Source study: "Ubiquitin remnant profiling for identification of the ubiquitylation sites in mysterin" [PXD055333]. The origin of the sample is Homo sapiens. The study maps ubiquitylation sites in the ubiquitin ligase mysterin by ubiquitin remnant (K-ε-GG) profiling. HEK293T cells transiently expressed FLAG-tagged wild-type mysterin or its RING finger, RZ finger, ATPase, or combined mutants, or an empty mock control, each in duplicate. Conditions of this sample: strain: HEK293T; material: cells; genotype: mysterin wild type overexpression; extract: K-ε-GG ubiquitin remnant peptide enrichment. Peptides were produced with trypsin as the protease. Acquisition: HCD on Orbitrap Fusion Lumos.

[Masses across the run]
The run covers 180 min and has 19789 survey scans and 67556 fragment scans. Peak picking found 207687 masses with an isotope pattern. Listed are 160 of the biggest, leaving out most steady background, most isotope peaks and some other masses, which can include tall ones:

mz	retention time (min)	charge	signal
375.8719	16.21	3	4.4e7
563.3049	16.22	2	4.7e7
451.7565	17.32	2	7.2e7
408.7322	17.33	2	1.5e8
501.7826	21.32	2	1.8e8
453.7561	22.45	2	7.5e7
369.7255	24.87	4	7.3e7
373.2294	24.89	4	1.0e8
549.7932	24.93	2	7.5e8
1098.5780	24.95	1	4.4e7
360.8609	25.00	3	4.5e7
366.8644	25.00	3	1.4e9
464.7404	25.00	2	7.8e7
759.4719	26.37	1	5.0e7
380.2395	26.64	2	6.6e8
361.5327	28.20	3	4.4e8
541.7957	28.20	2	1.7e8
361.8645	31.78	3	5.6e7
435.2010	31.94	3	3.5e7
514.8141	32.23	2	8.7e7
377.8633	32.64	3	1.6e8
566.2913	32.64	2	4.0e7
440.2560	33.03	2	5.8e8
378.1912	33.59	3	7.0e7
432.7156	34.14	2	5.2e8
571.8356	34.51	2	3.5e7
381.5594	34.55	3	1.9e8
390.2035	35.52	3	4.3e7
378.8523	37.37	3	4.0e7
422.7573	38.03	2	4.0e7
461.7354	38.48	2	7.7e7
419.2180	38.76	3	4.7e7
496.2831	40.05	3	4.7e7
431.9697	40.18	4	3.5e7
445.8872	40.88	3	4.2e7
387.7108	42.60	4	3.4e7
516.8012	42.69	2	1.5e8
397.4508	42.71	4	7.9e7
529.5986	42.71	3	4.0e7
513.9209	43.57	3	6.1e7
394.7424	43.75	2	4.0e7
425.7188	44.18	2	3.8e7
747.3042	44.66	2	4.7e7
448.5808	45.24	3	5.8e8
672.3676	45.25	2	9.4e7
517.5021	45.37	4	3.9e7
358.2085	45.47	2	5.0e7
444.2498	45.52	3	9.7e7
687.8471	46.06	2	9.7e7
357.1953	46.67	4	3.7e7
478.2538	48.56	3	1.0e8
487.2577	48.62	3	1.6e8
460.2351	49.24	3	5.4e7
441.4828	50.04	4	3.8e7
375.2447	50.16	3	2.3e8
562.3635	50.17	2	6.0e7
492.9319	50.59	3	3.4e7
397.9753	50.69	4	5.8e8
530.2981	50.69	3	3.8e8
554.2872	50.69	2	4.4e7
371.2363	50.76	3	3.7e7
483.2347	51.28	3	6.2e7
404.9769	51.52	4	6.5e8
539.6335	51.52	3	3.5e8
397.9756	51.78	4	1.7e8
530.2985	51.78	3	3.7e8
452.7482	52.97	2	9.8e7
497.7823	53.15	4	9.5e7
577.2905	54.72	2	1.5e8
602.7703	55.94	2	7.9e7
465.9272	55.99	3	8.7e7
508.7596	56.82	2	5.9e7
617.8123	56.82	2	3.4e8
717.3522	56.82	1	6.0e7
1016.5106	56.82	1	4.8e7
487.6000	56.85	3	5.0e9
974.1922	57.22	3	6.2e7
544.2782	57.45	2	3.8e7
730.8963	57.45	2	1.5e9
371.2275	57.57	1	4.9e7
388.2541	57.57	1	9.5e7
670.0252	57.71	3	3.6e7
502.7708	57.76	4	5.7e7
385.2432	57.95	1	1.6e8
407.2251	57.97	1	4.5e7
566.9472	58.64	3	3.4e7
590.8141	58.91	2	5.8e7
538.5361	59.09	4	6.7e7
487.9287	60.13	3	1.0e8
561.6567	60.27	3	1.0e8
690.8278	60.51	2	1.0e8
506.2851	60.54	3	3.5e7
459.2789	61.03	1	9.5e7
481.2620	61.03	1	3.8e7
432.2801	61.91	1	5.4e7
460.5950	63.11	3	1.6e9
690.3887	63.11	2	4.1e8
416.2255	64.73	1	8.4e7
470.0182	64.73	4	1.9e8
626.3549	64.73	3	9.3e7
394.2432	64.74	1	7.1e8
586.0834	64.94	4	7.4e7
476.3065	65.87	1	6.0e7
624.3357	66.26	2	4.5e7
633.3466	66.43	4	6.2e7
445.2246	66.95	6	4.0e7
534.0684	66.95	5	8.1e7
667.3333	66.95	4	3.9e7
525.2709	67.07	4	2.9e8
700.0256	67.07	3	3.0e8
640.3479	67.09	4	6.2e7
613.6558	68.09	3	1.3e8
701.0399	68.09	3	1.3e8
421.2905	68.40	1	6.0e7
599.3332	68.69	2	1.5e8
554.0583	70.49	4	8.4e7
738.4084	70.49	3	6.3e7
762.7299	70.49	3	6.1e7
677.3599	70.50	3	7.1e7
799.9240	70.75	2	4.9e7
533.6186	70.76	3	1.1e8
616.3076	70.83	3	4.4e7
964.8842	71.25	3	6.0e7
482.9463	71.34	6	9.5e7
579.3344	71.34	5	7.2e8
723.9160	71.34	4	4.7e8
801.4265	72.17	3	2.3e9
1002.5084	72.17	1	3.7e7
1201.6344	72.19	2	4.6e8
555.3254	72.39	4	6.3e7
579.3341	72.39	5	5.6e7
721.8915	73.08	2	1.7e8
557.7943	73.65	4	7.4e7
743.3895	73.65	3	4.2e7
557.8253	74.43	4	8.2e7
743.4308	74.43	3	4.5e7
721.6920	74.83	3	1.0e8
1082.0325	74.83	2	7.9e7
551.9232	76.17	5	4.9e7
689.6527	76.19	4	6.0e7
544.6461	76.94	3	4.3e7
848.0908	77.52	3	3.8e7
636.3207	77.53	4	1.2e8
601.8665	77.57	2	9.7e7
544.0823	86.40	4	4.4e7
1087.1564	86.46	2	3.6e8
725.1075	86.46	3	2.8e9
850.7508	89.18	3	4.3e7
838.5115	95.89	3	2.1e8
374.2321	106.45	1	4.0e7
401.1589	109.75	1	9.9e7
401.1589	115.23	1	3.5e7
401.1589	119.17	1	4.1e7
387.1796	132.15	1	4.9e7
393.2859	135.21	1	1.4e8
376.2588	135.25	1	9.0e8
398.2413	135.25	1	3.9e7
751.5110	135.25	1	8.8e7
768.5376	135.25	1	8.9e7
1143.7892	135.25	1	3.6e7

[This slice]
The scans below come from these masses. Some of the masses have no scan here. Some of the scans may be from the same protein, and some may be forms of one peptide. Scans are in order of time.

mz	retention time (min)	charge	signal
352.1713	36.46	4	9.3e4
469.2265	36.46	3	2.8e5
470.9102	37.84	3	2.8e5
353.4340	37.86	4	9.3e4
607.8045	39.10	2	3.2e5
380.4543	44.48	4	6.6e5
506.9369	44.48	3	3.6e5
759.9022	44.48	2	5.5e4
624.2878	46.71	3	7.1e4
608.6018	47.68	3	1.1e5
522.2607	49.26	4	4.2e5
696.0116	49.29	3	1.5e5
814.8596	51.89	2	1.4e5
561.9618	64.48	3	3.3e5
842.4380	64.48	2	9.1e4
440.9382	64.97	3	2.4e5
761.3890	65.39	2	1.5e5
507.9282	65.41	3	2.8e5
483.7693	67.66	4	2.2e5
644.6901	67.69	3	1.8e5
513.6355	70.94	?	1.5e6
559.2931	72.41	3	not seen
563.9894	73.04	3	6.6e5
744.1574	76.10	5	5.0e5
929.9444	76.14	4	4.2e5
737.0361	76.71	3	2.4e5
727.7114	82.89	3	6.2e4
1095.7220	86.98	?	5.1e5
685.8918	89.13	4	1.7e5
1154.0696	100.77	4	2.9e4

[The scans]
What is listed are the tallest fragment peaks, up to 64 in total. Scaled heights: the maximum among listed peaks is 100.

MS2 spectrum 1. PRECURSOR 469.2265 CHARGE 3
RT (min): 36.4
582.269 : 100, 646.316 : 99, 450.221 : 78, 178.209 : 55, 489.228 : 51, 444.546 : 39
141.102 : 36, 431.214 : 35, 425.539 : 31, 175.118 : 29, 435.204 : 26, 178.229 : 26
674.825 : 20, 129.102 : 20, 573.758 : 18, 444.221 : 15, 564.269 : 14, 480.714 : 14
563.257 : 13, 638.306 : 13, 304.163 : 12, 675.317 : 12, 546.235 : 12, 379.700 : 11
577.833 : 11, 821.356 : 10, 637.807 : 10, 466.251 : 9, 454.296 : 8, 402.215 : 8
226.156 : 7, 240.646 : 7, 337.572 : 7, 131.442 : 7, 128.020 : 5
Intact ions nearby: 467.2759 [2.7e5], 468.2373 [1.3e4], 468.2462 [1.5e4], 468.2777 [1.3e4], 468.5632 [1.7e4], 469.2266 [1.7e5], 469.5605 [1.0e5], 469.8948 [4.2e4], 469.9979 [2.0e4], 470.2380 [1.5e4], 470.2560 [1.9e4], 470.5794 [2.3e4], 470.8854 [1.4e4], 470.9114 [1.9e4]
Annotation:
y1	175.118
y2	304.163
y3	435.204
y4	563.257
y6	821.356
y7++	489.228
y8++	582.269
y4-NH3	546.235
y7-NH3++	480.714
y8-NH3++	573.758
Rank 1: K[+114.0429]WREEQMER (confident, 99%)
Source protein: Clathrin light chain A (CLTA, P09496)

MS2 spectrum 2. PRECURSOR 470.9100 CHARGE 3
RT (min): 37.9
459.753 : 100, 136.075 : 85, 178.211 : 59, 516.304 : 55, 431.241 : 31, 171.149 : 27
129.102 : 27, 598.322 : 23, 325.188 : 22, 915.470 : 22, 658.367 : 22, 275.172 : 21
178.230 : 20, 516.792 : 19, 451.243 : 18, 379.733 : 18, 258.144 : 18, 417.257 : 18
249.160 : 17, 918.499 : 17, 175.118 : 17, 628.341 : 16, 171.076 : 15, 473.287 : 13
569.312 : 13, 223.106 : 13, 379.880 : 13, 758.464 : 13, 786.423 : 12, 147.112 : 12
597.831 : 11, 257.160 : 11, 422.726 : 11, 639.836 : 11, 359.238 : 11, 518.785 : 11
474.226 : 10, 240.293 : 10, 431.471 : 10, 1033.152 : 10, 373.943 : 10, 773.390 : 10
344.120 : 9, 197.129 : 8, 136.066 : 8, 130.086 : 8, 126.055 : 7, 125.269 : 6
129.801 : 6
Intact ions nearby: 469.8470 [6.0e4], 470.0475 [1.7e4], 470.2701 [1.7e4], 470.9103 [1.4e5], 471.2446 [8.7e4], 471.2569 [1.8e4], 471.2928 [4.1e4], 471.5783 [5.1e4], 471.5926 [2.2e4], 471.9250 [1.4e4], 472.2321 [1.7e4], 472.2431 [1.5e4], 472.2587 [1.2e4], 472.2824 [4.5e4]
Annotation:
y1	147.112
y3	417.257
y5	758.464
y5++	379.733
y6	918.499
y6++	459.753
y8++	597.831
y1-H2O	129.102
y1-NH3	130.086
y6-NH3++	451.243
Imm-Y	136.075
Rank 1: ESYIC[+57.0215]K[+114.0429]VNRK (confident, 98%)
Source protein: E3 SUMO-protein ligase ZNF451 (ZNF451, Q9Y4E5)

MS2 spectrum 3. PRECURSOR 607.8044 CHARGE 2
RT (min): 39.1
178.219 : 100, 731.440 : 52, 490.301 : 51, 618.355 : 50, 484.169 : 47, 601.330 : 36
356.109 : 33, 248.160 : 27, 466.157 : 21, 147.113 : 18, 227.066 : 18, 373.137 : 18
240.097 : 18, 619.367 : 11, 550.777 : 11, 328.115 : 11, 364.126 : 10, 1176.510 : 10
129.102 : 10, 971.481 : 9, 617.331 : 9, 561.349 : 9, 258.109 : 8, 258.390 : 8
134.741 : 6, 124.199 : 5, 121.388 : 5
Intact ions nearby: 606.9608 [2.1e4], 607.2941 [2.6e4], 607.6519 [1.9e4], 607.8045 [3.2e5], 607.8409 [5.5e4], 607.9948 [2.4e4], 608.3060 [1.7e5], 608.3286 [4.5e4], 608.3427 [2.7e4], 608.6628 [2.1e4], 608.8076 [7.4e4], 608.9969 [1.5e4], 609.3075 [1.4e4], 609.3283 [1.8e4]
Annotation:
y1	147.113
y2	248.160
y3	490.301
y4	618.355
y5	731.440
b2	227.066
b3	356.109
b4	484.169
y1-H2O	129.102
y4-NH3	601.330
b4-H2O	466.157
a3	328.115
internal-EQ-H2O	240.097
internal-EQ	258.109
internal-DEQ	373.137
Rank 1: [-17.0265]-QDEQLQK[+114.0429]TK (confident, 99%)
Source protein: Clathrin light chain A (CLTA, P09496)

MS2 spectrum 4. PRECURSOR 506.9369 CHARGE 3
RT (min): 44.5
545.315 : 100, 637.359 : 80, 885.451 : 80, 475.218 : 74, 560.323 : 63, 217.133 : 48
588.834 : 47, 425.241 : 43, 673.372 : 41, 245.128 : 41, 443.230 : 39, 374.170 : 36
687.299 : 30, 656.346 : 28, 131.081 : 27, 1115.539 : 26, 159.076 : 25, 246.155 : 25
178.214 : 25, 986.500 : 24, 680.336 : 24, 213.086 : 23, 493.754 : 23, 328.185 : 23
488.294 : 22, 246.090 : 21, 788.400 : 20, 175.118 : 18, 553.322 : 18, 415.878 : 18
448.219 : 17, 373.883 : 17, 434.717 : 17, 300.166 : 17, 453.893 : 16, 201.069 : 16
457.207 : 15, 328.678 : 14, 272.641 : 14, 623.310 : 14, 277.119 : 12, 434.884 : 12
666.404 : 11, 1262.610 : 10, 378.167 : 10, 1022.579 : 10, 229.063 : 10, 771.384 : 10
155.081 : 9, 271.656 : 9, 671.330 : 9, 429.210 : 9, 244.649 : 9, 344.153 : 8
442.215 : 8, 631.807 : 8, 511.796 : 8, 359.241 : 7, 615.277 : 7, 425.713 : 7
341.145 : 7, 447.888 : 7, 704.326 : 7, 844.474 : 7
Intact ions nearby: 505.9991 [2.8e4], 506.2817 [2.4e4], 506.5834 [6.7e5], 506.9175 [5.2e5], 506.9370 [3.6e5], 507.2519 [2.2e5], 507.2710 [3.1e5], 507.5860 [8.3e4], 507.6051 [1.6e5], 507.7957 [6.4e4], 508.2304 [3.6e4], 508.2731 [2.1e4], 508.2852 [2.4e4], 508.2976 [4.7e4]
Annotation:
y1	175.118
y3	359.241
y5	553.322
y6	666.404
y9	1022.579
y9++	511.796
y10++	560.323
y11++	588.834
y12++	637.359
y12+++	425.241
b2	246.090
b2-NH3	229.063
Rank 1: MNPGPGGK[+114.0429]LGHALR (confident, 99%)
Source protein: Reduced folate transporter (SLC19A1, P41440)

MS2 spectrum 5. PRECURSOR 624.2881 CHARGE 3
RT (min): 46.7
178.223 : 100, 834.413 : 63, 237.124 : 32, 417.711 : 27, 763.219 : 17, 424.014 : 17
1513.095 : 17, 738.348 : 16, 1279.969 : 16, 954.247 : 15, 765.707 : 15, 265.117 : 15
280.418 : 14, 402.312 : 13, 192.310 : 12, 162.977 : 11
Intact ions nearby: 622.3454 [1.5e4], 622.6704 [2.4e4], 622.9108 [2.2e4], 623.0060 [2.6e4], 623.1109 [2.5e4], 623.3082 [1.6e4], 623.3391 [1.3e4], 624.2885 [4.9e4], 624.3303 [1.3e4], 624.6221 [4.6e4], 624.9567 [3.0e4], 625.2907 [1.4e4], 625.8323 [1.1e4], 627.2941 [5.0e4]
Annotation:
y6	834.413
y6++	417.711
b2	265.117
a2	237.124
Rank 1: TYDPSGDSTLPTC[+57.0215]SK[+114.0429]K (possible, 50%) or TYDPSGDSTLPTC[+57.0215]SKK[+114.0429] (unlikely, 10%)
Source protein: Nucleolar protein 58 (NOP58, Q9Y2X3), if the peptide is right

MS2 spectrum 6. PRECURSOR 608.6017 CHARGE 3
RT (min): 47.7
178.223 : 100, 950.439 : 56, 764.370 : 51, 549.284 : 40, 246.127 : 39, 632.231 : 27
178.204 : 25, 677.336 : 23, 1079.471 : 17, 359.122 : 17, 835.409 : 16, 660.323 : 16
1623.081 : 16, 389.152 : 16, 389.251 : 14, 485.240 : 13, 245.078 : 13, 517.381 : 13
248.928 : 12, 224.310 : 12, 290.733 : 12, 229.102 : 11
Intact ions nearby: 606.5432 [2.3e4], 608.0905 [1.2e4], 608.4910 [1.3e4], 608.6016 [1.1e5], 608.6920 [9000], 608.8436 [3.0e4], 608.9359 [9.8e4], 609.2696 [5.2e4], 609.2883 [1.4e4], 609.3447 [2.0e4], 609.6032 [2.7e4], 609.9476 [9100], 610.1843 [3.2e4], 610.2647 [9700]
Annotation:
y2	389.251
y3	549.284
y4	677.336
y5	764.370
y6	835.409
y7	950.439
y8	1079.471
b3	389.152
b5	632.231
y4-NH3	660.323
a2	246.127
internal-DE	245.078
internal-DEN	359.122
Rank 1: C[+57.0215]LDENLEDASQC[+57.0215]K[+114.0429]K (confident, 99%)
Source protein: Cytochrome c oxidase assembly factor 6 homolog (COA6, Q5JTJ3)

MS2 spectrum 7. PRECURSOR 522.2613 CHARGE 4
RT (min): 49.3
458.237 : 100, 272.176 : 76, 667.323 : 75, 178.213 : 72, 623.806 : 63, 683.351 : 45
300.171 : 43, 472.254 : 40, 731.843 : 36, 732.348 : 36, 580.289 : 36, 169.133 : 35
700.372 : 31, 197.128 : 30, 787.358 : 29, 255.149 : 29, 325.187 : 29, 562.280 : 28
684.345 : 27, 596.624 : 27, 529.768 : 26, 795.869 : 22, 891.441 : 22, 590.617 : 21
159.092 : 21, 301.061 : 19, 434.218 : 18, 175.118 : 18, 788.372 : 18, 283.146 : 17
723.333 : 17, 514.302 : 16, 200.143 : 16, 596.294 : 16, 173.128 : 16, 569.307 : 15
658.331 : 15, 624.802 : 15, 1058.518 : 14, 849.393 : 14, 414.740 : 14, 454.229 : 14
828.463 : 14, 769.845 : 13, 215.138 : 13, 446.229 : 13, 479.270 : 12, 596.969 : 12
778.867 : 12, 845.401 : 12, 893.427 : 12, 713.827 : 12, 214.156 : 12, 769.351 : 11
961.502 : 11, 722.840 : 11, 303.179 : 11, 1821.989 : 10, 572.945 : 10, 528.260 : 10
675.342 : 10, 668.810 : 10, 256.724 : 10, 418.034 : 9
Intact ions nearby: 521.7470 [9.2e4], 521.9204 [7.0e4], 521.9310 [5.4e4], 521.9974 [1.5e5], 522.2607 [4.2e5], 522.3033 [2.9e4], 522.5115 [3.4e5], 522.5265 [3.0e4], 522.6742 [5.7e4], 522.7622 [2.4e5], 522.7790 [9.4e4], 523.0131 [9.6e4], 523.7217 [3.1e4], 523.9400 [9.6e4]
Annotation:
y1	175.118
y4	458.237
y5	700.372
y6	828.463
y6++	414.740
y7++	472.254
y8	1058.518
y8++	529.768
y9++	580.289
y10++	623.806
y11++	667.323
y12++	731.843
y13++	795.869
y14++	845.401
y15+++	596.294
b2	300.171
y5-NH3	683.351
y12-H2O++	722.840
y12-NH3++	723.333
y13-NH3++	787.358
a2	272.176
internal-PV-CO	169.133
internal-PV	197.128
internal-PVQ	325.187
internal-PVQE	454.229
Imm-W	159.092
y15+++ isotope	596.624
y12++ isotope	732.348
Rank 1: WLPVQESSTDDKK[+114.0429]PGER (probable, 90%) or WLPVQESSTDDK[+114.0429]KPGER (unlikely, 10%)
Source protein: Signal peptidase complex subunit 1 (SPCS1, Q9Y6A9)

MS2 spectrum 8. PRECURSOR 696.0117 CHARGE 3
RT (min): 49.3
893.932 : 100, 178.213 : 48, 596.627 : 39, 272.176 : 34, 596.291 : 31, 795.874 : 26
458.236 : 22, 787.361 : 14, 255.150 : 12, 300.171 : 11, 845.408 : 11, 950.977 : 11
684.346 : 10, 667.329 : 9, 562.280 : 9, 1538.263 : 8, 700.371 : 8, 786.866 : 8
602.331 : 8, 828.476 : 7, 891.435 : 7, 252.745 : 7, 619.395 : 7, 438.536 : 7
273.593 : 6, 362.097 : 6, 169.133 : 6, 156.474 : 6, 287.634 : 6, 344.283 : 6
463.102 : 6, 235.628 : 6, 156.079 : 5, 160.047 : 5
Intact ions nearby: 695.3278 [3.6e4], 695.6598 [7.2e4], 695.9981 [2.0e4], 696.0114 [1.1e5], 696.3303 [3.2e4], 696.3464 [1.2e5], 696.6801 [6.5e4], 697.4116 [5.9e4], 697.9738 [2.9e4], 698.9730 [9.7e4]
Same neutral mass as scan 7, at another charge and at about the same time. Recurring here: scan 7's b2, y4, y5, y6, y11++, y13++, y14++ and y15+++.
Annotation:
y4	458.236
y5	700.371
y6	828.476
y11++	667.329
y13++	795.874
y14++	845.408
y15++	893.932
y15+++	596.291
b2	300.171
y13-H2O++	786.866
y13-NH3++	787.361
a2	272.176
y15+++ isotope	596.627
Rank 1: WLPVQESSTDDKK[+114.0429]PGER (probable, 85%) or WLPVQESSTDDK[+114.0429]KPGER (unlikely, 5%)
Source protein: Signal peptidase complex subunit 1 (SPCS1, Q9Y6A9)

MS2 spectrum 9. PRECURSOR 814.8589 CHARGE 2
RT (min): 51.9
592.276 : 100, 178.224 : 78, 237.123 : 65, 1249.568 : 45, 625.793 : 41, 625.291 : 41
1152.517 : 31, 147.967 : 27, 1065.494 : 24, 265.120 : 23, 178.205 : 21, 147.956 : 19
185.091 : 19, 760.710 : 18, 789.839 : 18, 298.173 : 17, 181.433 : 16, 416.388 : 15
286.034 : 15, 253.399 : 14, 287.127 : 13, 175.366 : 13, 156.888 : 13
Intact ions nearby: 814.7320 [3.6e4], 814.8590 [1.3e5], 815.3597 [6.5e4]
Annotation:
y5	592.276
y10	1065.494
y11	1152.517
y12	1249.568
y12++	625.291
b2	265.120
a2	237.123
internal-PS	185.091
y12++ isotope	625.793
Rank 1: TYDPSGDSTLPTC[+57.0215]SK (probable, 90%)
Source protein: Nucleolar protein 58 (NOP58, Q9Y2X3)

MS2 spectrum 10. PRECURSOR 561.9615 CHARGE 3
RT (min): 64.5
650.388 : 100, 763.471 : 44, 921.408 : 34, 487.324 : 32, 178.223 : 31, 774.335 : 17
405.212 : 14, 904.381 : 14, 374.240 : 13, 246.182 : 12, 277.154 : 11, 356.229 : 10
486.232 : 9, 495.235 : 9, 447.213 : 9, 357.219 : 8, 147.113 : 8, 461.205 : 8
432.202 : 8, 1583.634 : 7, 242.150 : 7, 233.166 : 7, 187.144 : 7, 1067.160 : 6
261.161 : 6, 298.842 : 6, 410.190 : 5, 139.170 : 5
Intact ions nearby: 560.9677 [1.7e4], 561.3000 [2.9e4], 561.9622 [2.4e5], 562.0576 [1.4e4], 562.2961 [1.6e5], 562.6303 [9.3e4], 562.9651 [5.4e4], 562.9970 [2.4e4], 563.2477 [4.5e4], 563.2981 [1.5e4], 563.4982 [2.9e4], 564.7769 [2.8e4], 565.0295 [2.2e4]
Annotation:
y1	147.113
y2	246.182
y3	374.240
y4	487.324
y5	650.388
y6	763.471
b4	486.232
b7	774.335
b8	921.408
b8++	461.205
y3-H2O	356.229
b8-NH3	904.381
internal-FL-CO	233.166
internal-LQ	242.150
internal-FL	261.161
internal-LY	277.154
internal-YLQ	405.212
Rank 1: GADK[+114.0429]SSNFLYLQVK (confident, 99%)
Source protein: Protein HTATIP2 (HTATIP2, Q9BUP3)

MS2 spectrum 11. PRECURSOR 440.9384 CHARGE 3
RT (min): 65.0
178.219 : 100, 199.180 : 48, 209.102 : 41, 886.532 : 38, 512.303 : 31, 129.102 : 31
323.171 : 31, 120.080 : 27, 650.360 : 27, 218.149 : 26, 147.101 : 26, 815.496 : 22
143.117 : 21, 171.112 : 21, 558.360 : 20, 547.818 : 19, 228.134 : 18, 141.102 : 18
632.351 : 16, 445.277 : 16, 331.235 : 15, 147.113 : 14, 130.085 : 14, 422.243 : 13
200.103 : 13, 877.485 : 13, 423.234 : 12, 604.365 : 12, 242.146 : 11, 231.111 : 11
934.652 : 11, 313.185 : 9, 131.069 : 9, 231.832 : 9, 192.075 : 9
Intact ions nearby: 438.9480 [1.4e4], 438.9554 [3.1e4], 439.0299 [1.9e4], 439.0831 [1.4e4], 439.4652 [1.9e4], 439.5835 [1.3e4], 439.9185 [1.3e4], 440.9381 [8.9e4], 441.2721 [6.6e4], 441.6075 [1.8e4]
Annotation:
y1	147.113
y2	218.149
y3	331.235
y4	445.277
y5	558.360
y8	815.496
y9	886.532
y10++	512.303
y11++	547.818
y12++	604.365
b7	650.360
y1-H2O	129.102
y1-NH3	130.085
b7-H2O	632.351
a2	199.180
internal-AH	209.102
internal-LN	228.134
Rank 1: LIAHAGSLLNLAK (confident, 99%)
Source protein: Nucleolar protein 58 (NOP58, Q9Y2X3)

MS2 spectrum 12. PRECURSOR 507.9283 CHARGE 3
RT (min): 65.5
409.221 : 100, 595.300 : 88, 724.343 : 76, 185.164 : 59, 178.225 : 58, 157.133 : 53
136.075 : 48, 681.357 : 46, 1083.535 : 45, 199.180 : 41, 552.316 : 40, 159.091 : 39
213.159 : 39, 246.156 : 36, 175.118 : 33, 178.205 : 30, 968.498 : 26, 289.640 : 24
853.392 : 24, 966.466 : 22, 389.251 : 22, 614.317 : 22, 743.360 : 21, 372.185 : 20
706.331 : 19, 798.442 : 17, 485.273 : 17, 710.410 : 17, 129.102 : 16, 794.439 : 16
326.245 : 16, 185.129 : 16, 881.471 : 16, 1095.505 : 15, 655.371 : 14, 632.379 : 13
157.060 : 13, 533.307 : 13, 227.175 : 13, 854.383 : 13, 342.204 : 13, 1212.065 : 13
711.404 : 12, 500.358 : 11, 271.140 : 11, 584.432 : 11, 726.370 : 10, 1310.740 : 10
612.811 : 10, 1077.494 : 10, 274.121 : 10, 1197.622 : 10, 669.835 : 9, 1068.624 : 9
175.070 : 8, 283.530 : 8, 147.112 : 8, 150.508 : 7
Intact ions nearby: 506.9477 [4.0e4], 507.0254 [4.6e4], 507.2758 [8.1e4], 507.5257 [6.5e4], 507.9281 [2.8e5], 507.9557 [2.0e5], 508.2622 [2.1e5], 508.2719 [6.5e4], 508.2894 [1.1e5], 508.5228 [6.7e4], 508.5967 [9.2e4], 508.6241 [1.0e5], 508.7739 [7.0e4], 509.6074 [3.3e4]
Annotation:
y1	175.118
y2	246.156
y3	409.221
y4	595.300
y5	724.343
y6	853.392
y7	966.466
y8	1095.505
b2	185.129
b6	798.442
y4-NH3++	289.640
y5-H2O	706.331
y8-H2O	1077.494
a2	157.133
internal-IK[+114.0429]E	485.273
internal-K[+114.0429]ELE	614.317
Imm-Y	136.075
Imm-W	159.091
Rank 1: AIK[+114.0429]ELEEWYAR (confident, 99%)
Source protein: Clathrin light chain A (CLTA, P09496)

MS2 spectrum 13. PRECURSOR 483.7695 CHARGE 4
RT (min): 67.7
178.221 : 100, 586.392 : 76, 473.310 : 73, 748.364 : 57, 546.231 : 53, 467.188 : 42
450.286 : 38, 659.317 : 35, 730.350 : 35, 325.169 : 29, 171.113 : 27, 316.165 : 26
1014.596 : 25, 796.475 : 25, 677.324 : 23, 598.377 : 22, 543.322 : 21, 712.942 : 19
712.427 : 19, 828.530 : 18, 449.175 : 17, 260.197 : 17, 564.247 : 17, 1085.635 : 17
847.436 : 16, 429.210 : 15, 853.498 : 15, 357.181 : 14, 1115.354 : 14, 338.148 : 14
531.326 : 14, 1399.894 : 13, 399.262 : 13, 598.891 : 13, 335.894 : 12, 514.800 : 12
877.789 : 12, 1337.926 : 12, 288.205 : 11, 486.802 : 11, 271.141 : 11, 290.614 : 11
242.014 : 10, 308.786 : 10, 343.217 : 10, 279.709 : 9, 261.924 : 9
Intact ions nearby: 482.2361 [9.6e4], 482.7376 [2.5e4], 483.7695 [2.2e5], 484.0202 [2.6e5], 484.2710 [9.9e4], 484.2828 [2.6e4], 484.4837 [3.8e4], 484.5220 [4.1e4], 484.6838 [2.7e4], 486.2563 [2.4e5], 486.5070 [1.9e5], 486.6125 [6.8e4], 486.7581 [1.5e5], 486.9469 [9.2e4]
Annotation:
y2	260.197
y5	473.310
y6	586.392
y7	828.530
y8++	450.286
y9	1014.596
y10	1085.635
y10++	543.322
b3	338.148
b4	467.188
b5	564.247
b6	677.324
b7	748.364
b8	847.436
y4-NH3	399.262
b4-H2O	449.175
b5-H2O	546.231
b6-H2O	659.317
b7-H2O	730.350
internal-AV	171.113
internal-DAK[+114.0429]	429.210
Rank 1: EAHEPLAVADAK[+114.0429]LGGVIK (confident, 99%)
Source protein: Nucleolar protein 58 (NOP58, Q9Y2X3)

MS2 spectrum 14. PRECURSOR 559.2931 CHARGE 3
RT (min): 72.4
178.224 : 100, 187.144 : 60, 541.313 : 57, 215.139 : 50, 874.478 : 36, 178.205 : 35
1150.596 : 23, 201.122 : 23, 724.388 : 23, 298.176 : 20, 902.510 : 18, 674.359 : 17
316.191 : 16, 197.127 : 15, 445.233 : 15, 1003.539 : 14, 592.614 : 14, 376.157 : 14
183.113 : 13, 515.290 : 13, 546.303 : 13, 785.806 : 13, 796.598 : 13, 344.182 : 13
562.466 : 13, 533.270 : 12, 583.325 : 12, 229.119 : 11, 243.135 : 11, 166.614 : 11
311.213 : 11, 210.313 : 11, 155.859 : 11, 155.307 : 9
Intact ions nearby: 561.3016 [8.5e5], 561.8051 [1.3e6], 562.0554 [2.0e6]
Annotation:
y3	546.303
y4	674.359
y6	874.478
y8	1150.596
y11++	724.388
b2	229.119
a2	201.122
a3	298.176
Rank 1: LDPSIFESLQK[+114.0429]ER (probable, 90%)
Source protein: RuvB-like 1 (RUVBL1, Q9Y265)

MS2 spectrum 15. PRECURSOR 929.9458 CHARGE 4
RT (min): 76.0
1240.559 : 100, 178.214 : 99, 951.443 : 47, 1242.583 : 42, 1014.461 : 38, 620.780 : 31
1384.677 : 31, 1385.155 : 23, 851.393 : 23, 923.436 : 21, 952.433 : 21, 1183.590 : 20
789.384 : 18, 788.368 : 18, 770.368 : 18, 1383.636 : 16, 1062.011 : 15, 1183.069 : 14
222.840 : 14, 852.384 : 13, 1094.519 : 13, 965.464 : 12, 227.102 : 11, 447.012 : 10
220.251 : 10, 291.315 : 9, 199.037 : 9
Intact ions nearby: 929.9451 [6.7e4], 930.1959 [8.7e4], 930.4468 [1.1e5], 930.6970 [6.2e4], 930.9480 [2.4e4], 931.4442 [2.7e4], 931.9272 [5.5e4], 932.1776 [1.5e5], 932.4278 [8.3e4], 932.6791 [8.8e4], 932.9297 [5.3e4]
Annotation:
y7	851.393
y8	1014.461
y10	1240.559
y10++	620.780
b8	788.368
b9	951.443
b17++	923.436
y12-H2O++	789.384
b8-H2O	770.368
internal-PE	227.102
Rank 1: KVDATDASYPSVNTC[+57.0215]VHYLK[+114.0429]LPEYSSEEIMR (possible, 60%)
Source protein: E3 ubiquitin-protein ligase HECTD1 (HECTD1, Q9ULT8), if the peptide is right

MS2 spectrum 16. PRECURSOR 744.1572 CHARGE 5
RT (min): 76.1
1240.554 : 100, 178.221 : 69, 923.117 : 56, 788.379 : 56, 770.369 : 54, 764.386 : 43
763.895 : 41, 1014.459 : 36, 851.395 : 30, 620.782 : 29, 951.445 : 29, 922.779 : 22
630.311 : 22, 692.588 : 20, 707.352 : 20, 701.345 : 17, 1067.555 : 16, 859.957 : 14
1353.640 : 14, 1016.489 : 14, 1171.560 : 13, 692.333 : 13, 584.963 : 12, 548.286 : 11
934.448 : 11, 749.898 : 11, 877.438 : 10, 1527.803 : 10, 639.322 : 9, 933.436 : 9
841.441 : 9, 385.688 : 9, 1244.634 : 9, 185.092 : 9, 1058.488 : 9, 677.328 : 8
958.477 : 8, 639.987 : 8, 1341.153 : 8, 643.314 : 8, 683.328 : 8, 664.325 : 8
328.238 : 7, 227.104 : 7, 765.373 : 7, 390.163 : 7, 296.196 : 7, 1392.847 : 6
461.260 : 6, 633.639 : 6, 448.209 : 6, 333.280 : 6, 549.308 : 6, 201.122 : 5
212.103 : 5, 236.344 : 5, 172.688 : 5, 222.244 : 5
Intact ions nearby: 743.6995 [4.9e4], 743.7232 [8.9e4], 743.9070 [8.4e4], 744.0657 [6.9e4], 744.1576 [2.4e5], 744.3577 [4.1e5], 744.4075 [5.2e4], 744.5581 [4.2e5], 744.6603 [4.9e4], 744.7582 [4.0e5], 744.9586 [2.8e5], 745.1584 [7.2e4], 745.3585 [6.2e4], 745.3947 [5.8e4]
Annotation:
y4	548.286
y5	677.328
y7	851.395
y8	1014.459
y10	1240.554
y10++	620.782
y11	1353.640
y22+++	922.779
b6	630.311
b7	701.345
b8	788.379
b9	951.445
b8-H2O	770.369
b8-H2O++	385.688
b9-H2O	933.436
internal-PS	185.092
internal-PE	227.104
y22+++ isotope	923.117
Rank 1: KVDATDASYPSVNTC[+57.0215]VHYLK[+114.0429]LPEYSSEEIMR (probable, 90%)
Source protein: E3 ubiquitin-protein ligase HECTD1 (HECTD1, Q9ULT8)

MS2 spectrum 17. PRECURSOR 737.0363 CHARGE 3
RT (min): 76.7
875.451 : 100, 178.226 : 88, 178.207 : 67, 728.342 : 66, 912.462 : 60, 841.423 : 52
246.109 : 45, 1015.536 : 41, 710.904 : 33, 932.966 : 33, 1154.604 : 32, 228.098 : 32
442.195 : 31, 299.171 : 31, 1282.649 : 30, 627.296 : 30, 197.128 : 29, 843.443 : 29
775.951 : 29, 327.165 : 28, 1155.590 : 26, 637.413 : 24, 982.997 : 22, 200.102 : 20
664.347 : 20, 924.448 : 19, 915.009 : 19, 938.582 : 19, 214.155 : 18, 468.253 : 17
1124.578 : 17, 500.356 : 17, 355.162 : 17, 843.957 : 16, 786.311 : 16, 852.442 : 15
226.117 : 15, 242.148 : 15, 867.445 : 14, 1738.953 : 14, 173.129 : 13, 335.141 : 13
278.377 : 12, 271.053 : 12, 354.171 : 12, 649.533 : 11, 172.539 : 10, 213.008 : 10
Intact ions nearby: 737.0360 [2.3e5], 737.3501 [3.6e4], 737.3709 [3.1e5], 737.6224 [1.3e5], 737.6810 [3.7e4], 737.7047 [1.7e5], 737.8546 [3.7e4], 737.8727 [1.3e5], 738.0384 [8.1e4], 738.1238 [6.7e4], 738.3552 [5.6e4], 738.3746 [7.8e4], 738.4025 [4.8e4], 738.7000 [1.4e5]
Annotation:
y5	627.296
y6	728.342
y7	841.423
y8	912.462
y9	1154.604
y10	1282.649
y14++	875.451
y15++	932.966
b3	246.109
y15-NH3++	924.448
b3-H2O	228.098
b4-H2O	327.165
b5-H2O	442.195
internal-LQ-CO	214.155
internal-PQ	226.117
internal-LQ	242.148
internal-PQE	355.162
Rank 1: SGTVDPQELQK[+114.0429]ALTTM[+15.9949]GFR (confident, 99%)
Source protein: Sorcin (SRI, P30626)

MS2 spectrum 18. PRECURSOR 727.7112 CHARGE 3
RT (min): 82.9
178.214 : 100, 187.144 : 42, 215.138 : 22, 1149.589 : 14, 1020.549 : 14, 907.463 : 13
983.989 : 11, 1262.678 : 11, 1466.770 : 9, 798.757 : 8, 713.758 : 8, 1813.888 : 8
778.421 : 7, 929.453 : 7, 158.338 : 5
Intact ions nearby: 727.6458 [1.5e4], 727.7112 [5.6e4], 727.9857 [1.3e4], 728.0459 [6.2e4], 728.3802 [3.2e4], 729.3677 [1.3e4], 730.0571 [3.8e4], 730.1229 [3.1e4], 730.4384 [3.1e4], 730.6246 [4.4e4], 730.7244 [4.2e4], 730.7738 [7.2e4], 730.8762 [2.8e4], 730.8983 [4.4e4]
Annotation:
y5	778.421
y6	907.463
y7	1020.549
y8	1149.589
y9	1262.678
y11	1466.770
y16++	983.989
b2	215.138
a2	187.144
Rank 1: TILSGDQGFLELENQFK[+114.0429]K (probable, 90%)
Source protein: E3 SUMO-protein ligase ZNF451 (ZNF451, Q9Y4E5)

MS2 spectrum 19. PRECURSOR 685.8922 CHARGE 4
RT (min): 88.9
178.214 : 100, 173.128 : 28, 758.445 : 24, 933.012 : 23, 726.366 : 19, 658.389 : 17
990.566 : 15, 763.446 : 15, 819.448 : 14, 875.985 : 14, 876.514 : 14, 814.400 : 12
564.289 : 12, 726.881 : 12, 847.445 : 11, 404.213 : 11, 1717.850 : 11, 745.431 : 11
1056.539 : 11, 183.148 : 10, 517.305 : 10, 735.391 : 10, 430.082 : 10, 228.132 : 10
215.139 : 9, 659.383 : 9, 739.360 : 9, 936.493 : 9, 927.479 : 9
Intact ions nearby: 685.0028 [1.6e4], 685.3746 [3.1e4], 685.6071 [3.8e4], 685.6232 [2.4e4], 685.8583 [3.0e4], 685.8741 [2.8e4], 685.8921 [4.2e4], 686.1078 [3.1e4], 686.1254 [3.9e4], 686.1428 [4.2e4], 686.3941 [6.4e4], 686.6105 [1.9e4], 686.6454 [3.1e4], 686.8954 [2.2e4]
Annotation:
y4	404.213
y5	517.305
y7	758.445
y15++	819.448
y16++	875.985
y17++	933.012
b8	763.446
b9	876.514
b10	990.566
b8-H2O	745.431
Rank 1: LIAHAGSLLNLAK[+114.0429]HAASTVQILGAEK (probable, 90%)
Source protein: Nucleolar protein 58 (NOP58, Q9Y2X3)

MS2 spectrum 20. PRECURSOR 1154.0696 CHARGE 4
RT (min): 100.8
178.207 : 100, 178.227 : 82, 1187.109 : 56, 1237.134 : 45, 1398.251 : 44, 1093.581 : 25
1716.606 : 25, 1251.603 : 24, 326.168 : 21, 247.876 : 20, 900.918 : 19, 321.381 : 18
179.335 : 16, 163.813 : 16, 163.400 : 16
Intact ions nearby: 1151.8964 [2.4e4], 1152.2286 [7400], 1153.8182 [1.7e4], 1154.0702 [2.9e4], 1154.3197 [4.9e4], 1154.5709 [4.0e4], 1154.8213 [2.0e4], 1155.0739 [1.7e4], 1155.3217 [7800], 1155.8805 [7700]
Annotation: no assignments
Rank 1: no peptide assigned

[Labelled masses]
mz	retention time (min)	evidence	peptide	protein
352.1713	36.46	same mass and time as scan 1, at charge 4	K[+114.0429]WREEQMER	CLTA
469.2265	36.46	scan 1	K[+114.0429]WREEQMER	CLTA
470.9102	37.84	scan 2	ESYIC[+57.0215]K[+114.0429]VNRK	ZNF451
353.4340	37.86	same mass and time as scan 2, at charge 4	ESYIC[+57.0215]K[+114.0429]VNRK	ZNF451
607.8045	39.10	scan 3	[-17.0265]-QDEQLQK[+114.0429]TK	CLTA
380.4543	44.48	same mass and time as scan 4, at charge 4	MNPGPGGK[+114.0429]LGHALR	SLC19A1
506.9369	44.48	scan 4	MNPGPGGK[+114.0429]LGHALR	SLC19A1
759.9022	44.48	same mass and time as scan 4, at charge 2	MNPGPGGK[+114.0429]LGHALR	SLC19A1
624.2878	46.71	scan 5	TYDPSGDSTLPTC[+57.0215]SK[+114.0429]K (uncertain)	NOP58, if the peptide is right
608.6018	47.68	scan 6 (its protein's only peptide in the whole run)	C[+57.0215]LDENLEDASQC[+57.0215]K[+114.0429]K	COA6 (rests on one peptide)
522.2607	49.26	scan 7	WLPVQESSTDDKK[+114.0429]PGER (site uncertain)	SPCS1
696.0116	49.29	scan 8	WLPVQESSTDDKK[+114.0429]PGER (site uncertain)	SPCS1
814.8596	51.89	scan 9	TYDPSGDSTLPTC[+57.0215]SK	NOP58
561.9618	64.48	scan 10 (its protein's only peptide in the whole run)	GADK[+114.0429]SSNFLYLQVK	HTATIP2 (rests on one peptide)
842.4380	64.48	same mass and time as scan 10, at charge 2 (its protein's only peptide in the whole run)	GADK[+114.0429]SSNFLYLQVK	HTATIP2 (rests on one peptide)
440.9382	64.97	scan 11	LIAHAGSLLNLAK	NOP58
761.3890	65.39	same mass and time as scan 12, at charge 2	AIK[+114.0429]ELEEWYAR	CLTA
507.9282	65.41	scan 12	AIK[+114.0429]ELEEWYAR	CLTA
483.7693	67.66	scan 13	EAHEPLAVADAK[+114.0429]LGGVIK	NOP58
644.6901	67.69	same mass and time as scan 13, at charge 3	EAHEPLAVADAK[+114.0429]LGGVIK	NOP58
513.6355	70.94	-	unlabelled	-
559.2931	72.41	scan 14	LDPSIFESLQK[+114.0429]ER	RUVBL1
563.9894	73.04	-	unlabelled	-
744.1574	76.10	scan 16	KVDATDASYPSVNTC[+57.0215]VHYLK[+114.0429]LPEYSSEEIMR	HECTD1
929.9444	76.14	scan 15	KVDATDASYPSVNTC[+57.0215]VHYLK[+114.0429]LPEYSSEEIMR (uncertain)	HECTD1, if the peptide is right
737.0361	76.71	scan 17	SGTVDPQELQK[+114.0429]ALTTM[+15.9949]GFR	SRI
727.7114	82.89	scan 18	TILSGDQGFLELENQFK[+114.0429]K	ZNF451
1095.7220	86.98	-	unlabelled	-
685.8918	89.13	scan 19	LIAHAGSLLNLAK[+114.0429]HAASTVQILGAEK	NOP58
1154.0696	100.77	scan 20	unlabelled	-

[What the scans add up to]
- Scans 1, 3 and 12: 3 peptides of Clathrin light chain A (CLTA, P09496). These scans cover residues 112-120 and 139-158 of its 248 residues.
- Scans 2 and 18: 2 peptides of E3 SUMO-protein ligase ZNF451 (ZNF451, Q9Y4E5). These scans cover residues 726-735 and 976-993 of its 1061 residues.
- Scans 9, 11, 13 and 19: 4 peptides of Nucleolar protein 58 (NOP58, Q9Y2X3). These scans cover residues 82-99, 298-323 and 427-441 of its 529 residues. Scan 5 may belong here too.